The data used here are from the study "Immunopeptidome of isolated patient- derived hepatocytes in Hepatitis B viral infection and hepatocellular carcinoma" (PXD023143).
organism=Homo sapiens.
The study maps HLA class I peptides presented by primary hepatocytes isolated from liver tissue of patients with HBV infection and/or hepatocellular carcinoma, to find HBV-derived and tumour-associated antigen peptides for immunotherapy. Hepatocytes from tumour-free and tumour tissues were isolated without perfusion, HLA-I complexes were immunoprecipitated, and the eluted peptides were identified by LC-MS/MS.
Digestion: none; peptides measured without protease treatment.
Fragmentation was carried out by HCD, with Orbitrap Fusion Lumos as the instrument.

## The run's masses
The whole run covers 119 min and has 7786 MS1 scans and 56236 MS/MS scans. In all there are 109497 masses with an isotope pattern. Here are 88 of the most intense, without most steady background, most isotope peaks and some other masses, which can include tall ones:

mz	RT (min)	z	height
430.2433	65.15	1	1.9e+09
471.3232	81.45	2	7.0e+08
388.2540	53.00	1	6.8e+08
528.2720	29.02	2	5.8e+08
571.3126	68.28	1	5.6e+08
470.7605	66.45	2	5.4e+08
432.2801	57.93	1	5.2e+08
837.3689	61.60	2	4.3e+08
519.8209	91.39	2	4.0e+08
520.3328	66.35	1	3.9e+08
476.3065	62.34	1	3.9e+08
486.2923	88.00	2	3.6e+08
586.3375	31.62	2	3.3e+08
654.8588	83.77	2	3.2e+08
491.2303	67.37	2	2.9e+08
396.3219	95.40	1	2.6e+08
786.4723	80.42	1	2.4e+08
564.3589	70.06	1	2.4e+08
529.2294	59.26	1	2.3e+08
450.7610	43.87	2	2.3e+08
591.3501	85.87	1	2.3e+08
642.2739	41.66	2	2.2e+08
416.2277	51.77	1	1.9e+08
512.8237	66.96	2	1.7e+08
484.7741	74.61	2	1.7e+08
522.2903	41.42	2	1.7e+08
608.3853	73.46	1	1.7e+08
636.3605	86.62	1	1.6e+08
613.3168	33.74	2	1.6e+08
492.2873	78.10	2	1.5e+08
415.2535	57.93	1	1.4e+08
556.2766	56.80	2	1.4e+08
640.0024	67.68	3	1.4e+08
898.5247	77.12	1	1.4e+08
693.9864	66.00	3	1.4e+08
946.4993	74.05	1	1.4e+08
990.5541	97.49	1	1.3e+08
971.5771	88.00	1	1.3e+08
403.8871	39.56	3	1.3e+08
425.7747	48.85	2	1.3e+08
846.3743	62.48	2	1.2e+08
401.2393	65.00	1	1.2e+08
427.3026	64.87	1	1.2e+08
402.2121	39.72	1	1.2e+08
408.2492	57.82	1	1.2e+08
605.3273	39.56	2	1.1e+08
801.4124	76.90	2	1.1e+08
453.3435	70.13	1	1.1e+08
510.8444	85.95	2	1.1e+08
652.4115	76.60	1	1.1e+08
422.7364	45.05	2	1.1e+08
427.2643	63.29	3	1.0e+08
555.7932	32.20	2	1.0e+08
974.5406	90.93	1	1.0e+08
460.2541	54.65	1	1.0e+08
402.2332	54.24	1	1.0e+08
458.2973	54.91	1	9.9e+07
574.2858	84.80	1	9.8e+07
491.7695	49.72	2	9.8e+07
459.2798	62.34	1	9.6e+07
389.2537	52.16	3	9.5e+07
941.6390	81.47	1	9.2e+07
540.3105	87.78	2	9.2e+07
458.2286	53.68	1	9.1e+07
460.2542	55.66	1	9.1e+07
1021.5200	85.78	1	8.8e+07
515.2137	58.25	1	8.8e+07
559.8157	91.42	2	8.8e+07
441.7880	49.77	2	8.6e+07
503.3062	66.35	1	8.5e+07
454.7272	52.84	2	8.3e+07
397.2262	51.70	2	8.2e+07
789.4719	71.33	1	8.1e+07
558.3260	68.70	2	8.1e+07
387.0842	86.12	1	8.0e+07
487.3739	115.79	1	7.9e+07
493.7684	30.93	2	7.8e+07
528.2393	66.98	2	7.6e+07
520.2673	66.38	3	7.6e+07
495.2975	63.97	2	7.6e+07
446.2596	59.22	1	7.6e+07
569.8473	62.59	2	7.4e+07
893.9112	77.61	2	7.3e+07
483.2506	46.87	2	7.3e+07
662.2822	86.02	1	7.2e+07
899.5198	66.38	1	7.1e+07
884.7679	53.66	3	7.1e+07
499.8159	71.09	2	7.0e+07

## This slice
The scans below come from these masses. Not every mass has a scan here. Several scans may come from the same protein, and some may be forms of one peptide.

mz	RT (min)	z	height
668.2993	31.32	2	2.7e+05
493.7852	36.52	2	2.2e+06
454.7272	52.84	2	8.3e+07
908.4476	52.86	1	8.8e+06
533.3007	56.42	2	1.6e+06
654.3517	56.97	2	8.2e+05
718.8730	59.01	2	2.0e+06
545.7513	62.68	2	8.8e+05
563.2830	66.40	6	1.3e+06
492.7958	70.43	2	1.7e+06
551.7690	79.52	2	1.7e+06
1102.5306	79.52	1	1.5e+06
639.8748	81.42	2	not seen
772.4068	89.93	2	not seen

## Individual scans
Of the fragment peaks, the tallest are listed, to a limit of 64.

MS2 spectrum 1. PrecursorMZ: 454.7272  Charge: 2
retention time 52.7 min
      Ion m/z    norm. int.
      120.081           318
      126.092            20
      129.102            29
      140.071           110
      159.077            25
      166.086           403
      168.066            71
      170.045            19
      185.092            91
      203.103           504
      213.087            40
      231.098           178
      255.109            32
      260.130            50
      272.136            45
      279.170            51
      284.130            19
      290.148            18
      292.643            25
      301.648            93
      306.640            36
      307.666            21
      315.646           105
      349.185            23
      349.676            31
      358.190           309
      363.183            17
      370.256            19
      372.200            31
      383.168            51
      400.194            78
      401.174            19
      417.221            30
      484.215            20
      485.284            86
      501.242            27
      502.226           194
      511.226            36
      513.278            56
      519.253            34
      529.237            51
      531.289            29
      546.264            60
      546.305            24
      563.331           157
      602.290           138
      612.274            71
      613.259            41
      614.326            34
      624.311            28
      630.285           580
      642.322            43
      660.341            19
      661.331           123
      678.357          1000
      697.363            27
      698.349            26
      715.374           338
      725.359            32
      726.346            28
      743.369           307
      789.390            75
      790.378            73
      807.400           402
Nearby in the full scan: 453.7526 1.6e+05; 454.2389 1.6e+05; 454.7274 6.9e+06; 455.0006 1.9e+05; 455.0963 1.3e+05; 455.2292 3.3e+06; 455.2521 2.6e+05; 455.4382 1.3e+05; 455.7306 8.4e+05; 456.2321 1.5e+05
Rank 1: TEDRQLF
ID confidence: 0.90
Annotation: 166.086 is y1; 279.170 is y2; 563.331 is y4; 678.357 is y5; 807.400 is y6; 231.098 is b2; 502.226 is b4; 630.285 is b5; 315.646 is b5++; 743.369 is b6; 546.305 is y4-NH3; 660.341 is y5-H2O; 661.331 is y5-NH3; 789.390 is y6-H2O; 790.378 is y6-NH3; 213.087 is b2-H2O; 484.215 is b4-H2O; 612.274 is b5-H2O; 613.259 is b5-NH3; 306.640 is b5-H2O++; 725.359 is b6-H2O; 726.346 is b6-NH3; 363.183 is b6-H2O++; 203.103 is a2; 602.290 is a5; 715.374 is a6; 272.136 is internal DR; 400.194 is internal DRQ; 513.278 is internal DRQL; 529.237 is internal EDRQ; 120.081 is imm F

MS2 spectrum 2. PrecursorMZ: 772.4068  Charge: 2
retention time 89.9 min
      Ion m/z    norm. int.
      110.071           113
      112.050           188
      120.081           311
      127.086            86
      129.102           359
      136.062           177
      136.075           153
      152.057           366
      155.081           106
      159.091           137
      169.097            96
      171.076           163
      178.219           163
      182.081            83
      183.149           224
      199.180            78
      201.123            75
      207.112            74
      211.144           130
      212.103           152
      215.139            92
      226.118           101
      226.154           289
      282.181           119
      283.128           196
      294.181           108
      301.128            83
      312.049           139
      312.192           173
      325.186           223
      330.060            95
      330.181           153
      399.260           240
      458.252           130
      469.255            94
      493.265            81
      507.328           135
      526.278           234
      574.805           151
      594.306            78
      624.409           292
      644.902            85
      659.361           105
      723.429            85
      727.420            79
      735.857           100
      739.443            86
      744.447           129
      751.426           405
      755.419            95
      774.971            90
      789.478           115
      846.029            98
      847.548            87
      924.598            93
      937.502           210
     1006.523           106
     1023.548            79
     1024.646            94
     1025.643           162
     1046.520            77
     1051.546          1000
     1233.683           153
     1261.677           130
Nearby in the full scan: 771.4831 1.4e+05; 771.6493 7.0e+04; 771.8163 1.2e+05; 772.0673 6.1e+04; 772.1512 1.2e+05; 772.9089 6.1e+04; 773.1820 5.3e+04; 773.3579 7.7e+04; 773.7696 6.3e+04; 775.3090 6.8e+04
Rank 1: RGPFPPVWNPITY
ID confidence: 0.99
Annotation: 182.081 is y1; 283.128 is y2; 493.265 is y4; 458.252 is b4; 751.426 is b7; 937.502 is b8; 469.255 is b8++; 1051.546 is b9; 526.278 is b9++; 574.805 is b10++; 1261.677 is b11; 723.429 is a7; 1023.548 is a9; 1233.683 is a11; 294.181 is internal PPV; 312.192 is internal PIT; 325.186 is internal NPI; 594.306 is internal PPVWN; 120.081 is imm F; 136.075 is imm Y; 159.091 is imm W

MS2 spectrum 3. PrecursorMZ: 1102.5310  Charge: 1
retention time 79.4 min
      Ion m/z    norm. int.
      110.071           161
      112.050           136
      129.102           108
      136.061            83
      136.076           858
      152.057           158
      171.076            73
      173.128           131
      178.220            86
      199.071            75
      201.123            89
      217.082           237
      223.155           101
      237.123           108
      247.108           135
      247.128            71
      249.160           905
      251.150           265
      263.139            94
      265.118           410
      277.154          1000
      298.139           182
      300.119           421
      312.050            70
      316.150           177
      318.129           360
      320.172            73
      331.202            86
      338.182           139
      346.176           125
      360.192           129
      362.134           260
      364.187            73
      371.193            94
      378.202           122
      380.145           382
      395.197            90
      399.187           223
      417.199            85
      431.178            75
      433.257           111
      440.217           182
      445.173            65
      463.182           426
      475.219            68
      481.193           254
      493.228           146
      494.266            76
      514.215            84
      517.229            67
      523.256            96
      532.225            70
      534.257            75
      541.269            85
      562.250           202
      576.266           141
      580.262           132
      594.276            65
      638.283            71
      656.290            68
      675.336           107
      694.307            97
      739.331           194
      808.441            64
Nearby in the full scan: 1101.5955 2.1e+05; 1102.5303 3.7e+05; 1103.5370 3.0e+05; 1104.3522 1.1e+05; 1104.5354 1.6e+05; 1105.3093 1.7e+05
Rank 1: YLYTDTVDL
ID confidence: 0.98
Annotation: 247.128 is y2; 277.154 is b2; 440.217 is b3; 541.269 is b4; 656.290 is b5; 523.256 is b4-H2O; 638.283 is b5-H2O; 739.331 is b6-H2O; 249.160 is a2; 298.139 is internal DTV-H2O; 300.119 is internal TDT-H2O; 316.150 is internal DTV; 318.129 is internal TDT; 360.192 is internal LYT-H2O; 362.134 is internal YTD-H2O; 378.202 is internal LYT; 380.145 is internal YTD; 417.199 is internal TDTV; 431.178 is internal DTVD; 481.193 is internal YTDT; 493.228 is internal LYTD; 136.076 is imm Y

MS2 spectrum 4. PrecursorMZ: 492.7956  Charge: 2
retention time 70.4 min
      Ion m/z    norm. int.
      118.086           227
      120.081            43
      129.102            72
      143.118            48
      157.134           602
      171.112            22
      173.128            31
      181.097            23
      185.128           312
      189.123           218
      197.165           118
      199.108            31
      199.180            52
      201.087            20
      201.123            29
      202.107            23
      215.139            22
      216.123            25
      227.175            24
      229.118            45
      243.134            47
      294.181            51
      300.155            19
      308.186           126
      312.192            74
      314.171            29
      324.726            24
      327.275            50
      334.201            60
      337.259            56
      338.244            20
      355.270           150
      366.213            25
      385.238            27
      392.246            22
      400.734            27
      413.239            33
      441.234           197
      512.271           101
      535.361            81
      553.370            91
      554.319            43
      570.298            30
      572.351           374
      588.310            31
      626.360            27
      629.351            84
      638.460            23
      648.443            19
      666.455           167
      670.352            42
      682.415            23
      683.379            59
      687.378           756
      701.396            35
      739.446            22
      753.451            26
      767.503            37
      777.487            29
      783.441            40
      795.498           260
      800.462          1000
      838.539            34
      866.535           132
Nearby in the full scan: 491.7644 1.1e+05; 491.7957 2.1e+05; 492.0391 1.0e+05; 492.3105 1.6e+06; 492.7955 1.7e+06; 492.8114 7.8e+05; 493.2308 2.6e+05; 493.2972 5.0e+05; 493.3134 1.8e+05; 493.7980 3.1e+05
Rank 1: ALLDGRLQV
ID confidence: 0.99
Annotation: 118.086 is y1; 572.351 is y5; 687.378 is y6; 800.462 is y7; 400.734 is y7++; 185.128 is b2; 413.239 is b4; 626.360 is b6; 739.446 is b7; 229.118 is y2-NH3; 670.352 is y6-NH3; 783.441 is y7-NH3; 157.134 is a2; 199.180 is internal LL-CO; 227.175 is internal LL
Further peaks fit a co-eluting peptide: KILPTLEAV (2+), giving 189.123 is y2; 355.270 is b3; 553.370 is b5; 629.351 is y6; 666.455 is b6; 795.498 is b7; 866.535 is b8

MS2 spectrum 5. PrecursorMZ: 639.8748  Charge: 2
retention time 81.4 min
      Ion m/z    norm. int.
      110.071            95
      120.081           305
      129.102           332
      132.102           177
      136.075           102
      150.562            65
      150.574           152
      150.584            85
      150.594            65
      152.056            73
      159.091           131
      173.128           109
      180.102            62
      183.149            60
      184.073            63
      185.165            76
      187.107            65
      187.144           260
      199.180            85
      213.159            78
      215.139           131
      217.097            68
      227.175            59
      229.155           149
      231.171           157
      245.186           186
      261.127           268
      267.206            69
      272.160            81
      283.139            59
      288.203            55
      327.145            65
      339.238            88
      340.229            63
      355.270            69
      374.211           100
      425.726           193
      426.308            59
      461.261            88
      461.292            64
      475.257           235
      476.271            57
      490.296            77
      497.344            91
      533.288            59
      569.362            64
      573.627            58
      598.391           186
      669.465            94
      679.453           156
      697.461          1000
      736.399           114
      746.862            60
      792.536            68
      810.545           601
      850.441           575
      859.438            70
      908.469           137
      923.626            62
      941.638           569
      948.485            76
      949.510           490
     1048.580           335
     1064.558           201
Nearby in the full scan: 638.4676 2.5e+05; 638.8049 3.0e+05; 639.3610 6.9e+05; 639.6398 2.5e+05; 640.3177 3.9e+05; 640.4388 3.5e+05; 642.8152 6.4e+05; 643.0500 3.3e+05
Rank 1: LLHDSGLNVVVL
ID confidence: 0.95
Annotation: 132.102 is y1; 231.171 is y2; 227.175 is b2; 736.399 is b7; 850.441 is b8; 425.726 is b8++; 949.510 is b9; 475.257 is b9++; 1048.580 is b10; 213.159 is y2-H2O; 199.180 is a2; 110.071 is imm H

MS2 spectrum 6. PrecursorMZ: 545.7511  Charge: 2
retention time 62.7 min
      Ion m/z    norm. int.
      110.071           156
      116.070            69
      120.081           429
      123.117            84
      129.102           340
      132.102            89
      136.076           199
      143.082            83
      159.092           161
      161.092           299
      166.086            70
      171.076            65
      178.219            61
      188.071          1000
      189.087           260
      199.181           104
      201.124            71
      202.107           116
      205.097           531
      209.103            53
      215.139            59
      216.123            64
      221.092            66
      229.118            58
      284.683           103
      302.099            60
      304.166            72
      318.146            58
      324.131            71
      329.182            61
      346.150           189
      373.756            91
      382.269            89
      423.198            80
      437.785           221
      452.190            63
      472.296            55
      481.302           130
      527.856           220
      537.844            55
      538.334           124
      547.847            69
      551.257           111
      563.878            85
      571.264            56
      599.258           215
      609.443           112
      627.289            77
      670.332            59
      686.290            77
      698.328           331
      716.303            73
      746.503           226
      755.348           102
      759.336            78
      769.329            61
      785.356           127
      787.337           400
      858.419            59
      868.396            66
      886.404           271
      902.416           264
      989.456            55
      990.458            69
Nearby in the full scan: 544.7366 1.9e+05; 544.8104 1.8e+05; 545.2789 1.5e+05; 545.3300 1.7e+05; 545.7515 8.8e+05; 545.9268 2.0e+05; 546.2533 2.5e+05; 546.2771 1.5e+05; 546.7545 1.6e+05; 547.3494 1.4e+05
Rank 1: TSFQDHAVW
ID confidence: 0.99
Annotation: 205.097 is y1; 304.166 is y2; 627.289 is y5; 755.348 is y6; 902.416 is y7; 989.456 is y8; 189.087 is b2; 716.303 is b6; 787.337 is b7; 886.404 is b8; 171.076 is b2-H2O; 318.146 is b3-H2O; 769.329 is b7-H2O; 868.396 is b8-H2O; 161.092 is a2; 324.131 is internal DHA; 423.198 is internal DHAV; 452.190 is internal QDHA; 110.071 is imm H; 120.081 is imm F; 159.092 is imm W; 990.458 is y8 M+1

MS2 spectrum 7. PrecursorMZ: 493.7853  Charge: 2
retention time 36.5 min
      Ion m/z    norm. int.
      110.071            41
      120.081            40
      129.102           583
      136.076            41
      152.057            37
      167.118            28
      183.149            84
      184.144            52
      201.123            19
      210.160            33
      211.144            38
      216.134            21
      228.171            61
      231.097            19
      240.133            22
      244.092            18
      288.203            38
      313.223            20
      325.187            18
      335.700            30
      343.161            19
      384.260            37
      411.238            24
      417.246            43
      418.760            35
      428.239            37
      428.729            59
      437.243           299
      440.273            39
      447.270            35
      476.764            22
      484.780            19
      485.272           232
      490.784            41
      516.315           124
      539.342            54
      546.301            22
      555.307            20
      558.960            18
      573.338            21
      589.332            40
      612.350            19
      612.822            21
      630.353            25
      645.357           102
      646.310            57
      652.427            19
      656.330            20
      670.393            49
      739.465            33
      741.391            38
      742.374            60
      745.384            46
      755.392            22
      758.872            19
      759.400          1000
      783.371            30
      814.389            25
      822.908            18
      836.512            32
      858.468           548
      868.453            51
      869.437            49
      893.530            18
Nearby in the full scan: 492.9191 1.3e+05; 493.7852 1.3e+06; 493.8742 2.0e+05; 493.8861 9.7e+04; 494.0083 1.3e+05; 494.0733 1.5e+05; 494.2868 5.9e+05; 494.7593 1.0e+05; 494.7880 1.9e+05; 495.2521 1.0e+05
Rank 1: KVNEVERL
ID confidence: 0.99
Annotation: 288.203 is y2; 417.246 is y3; 516.315 is y4; 645.357 is y5; 759.400 is y6; 858.468 is y7; 228.171 is b2; 428.239 is b7++; 741.391 is y6-H2O; 742.374 is y6-NH3; 210.160 is b2-H2O; 211.144 is b2-NH3; 325.187 is b3-NH3; 484.780 is p-H2O++; 485.272 is p-NH3++; 244.092 is internal NE; 343.161 is internal VNE

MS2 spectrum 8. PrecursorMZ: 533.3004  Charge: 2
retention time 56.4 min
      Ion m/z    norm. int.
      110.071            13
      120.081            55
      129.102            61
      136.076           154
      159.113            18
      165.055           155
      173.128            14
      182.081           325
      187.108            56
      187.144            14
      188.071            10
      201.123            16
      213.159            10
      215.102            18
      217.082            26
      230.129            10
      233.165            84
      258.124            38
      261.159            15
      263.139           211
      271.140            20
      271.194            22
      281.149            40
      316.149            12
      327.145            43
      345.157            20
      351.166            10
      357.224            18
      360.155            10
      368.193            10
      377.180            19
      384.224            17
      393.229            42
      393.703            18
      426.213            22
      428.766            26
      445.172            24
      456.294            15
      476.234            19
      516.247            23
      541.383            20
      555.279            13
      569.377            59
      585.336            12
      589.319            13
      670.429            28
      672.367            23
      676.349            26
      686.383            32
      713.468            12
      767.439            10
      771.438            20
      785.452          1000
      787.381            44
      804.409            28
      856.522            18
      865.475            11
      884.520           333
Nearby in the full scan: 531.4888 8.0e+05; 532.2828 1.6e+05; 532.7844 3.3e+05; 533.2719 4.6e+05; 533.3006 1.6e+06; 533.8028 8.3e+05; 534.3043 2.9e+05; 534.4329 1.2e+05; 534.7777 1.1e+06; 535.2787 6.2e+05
Rank 1: VTRVITDVY
ID confidence: 0.99
Annotation: 182.081 is y1; 281.149 is y2; 865.475 is y7; 201.123 is b2; 357.224 is b3; 456.294 is b4; 569.377 is b5; 670.429 is b6; 785.452 is b7; 393.229 is b7++; 884.520 is b8; 263.139 is y2-H2O; 767.439 is b7-H2O; 384.224 is b7-H2O++; 173.128 is a2; 541.383 is a5; 856.522 is a8; 187.108 is internal DV-CO; 213.159 is internal VI; 215.102 is internal DV; 217.082 is internal TD; 316.149 is internal TDV; 136.076 is imm Y

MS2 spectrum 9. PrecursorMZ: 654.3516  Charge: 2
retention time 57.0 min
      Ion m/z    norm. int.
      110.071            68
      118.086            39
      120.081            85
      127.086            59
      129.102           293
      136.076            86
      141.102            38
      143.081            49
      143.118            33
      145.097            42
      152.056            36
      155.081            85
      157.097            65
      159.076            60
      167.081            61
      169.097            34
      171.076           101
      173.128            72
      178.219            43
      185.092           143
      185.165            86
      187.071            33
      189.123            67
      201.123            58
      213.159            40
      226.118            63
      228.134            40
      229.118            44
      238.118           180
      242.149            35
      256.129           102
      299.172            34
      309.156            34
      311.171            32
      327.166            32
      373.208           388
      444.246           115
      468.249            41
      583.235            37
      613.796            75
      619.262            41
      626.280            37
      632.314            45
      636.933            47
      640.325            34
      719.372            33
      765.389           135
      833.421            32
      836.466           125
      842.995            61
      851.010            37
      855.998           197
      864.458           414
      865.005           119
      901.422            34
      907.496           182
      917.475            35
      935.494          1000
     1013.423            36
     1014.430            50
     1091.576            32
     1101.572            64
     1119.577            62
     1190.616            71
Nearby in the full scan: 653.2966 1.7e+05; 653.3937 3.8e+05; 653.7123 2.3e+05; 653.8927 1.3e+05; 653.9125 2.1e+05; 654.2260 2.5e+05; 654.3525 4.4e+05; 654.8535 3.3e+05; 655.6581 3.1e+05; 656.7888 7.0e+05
Rank 1: SSFSRTVVAPSAV
ID confidence: 0.90
Annotation: 118.086 is y1; 189.123 is y2; 373.208 is y4; 444.246 is y5; 765.389 is b7; 864.458 is b8; 935.494 is b9; 468.249 is b9++; 1119.577 is b11; 1190.616 is b12; 917.475 is b9-H2O; 1101.572 is b11-H2O; 836.466 is a8; 907.496 is a9; 141.102 is internal AP-CO; 157.097 is internal PS-CO; 159.076 is internal SA; 167.081 is internal PS-H2O; 169.097 is internal AP; 173.128 is internal TV-CO; 185.092 is internal PS; 201.123 is internal TV; 238.118 is internal APS-H2O; 256.129 is internal APS; 327.166 is internal APSA; 120.081 is imm F

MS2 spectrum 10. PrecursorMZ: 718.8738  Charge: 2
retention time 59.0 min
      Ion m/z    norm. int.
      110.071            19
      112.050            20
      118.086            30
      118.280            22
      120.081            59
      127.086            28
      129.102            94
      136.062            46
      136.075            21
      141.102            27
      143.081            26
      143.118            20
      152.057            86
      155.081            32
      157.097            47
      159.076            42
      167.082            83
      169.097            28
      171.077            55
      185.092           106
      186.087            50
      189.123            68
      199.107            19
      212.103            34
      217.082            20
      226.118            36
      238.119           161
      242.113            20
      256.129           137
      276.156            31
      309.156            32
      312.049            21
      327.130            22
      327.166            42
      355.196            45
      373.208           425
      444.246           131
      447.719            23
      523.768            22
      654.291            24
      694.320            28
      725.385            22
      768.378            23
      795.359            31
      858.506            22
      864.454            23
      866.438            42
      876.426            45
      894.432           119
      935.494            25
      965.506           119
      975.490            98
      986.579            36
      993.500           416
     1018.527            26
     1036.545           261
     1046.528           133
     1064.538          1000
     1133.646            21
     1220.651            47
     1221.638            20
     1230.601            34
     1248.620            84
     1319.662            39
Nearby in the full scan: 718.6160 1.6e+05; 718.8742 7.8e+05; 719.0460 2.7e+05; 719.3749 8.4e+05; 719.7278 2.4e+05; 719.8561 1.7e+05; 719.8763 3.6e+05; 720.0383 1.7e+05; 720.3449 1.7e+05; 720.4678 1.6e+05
Compared with scan 9, this peptide measures about 129.04 Da heavier. The peaks in common include that scan's y1, y2, y4 and y5. Moved by the same mass: that scan's b7 to 894.432 (b8 here), b8 to 993.500 (b9 here), b9 to 1064.538 (b10 here), b11 to 1248.620 (b12 here), b12 to 1319.662 (b13 here).
Rank 1: ESSFSRTVVAPSAV
ID confidence: 0.99
Annotation: 118.086 is y1; 189.123 is y2; 276.156 is y3; 373.208 is y4; 444.246 is y5; 217.082 is b2; 694.320 is b6; 795.359 is b7; 894.432 is b8; 447.719 is b8++; 993.500 is b9; 1064.538 is b10; 1248.620 is b12; 1319.662 is b13; 355.196 is y4-H2O; 876.426 is b8-H2O; 975.490 is b9-H2O; 1046.528 is b10-H2O; 523.768 is b10-H2O++; 1230.601 is b12-H2O; 866.438 is a8; 965.506 is a9; 1036.545 is a10; 141.102 is internal AP-CO; 157.097 is internal PS-CO; 159.076 is internal SA; 167.082 is internal PS-H2O; 169.097 is internal AP; 185.092 is internal PS; 238.119 is internal APS-H2O; 256.129 is internal APS; 327.166 is internal APSA; 120.081 is imm F

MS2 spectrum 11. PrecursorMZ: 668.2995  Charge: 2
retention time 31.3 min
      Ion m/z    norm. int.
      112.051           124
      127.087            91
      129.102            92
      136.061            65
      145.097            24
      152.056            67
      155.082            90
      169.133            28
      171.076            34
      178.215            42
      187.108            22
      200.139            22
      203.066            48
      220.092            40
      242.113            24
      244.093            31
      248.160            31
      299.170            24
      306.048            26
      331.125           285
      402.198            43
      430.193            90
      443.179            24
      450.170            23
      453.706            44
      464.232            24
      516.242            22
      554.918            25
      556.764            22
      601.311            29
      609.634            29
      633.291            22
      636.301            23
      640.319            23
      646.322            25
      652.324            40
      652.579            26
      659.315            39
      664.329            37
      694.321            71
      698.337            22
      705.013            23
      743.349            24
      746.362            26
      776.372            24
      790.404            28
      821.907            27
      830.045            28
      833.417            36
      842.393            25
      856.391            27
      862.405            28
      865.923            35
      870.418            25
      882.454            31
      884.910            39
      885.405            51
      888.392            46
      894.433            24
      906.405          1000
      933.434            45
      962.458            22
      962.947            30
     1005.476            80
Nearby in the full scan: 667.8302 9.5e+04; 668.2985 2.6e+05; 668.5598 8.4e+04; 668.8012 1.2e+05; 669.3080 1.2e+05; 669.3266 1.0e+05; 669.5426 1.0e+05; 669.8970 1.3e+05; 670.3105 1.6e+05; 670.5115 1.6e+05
Rank 1: SDQVPDTESETK
ID confidence: 0.98
Annotation: 248.160 is y2; 464.232 is y4; 694.321 is y6; 906.405 is y8; 453.706 is y8++; 1005.476 is y9; 203.066 is b2; 331.125 is b3; 430.193 is b4; 129.102 is y1-H2O; 888.392 is y8-H2O; 402.198 is a4; 244.093 is internal DQ; 443.179 is internal PDTE

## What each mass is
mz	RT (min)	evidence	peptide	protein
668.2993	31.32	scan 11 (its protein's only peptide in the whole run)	SDQVPDTESETK	C3 of Bos taurus, a contaminant (rests on one peptide)
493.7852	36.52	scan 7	KVNEVERL	MAOB
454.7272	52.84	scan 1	TEDRQLF	-
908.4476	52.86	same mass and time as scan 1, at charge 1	TEDRQLF	-
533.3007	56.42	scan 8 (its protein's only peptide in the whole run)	VTRVITDVY	TP53BP1 (rests on one peptide)
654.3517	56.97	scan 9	SSFSRTVVAPSAV	NDUFB11
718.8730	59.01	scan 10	ESSFSRTVVAPSAV	NDUFB11
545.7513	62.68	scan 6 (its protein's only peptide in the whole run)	TSFQDHAVW	ARMC8 (rests on one peptide)
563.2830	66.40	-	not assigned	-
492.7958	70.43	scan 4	ALLDGRLQV	FASN
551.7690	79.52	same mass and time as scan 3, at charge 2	YLYTDTVDL	RCBTB1
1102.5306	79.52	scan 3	YLYTDTVDL	RCBTB1
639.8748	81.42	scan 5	LLHDSGLNVVVL	MAOB
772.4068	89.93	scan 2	RGPFPPVWNPITY	MAOB

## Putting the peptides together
- Scans 2, 5 and 7: 3 peptides of Amine oxidase [flavin-containing] B (MAOB, P27338). These scans cover residues 22-33, 81-88 and 100-112 of its 520 residues.
- Scans 9 and 10: 2 peptides of NADH dehydrogenase [ubiquinone] 1 beta subcomplex subunit 11, mitochondrial (NDUFB11, Q9NX14). These scans cover residues 30-43 of its 153 residues.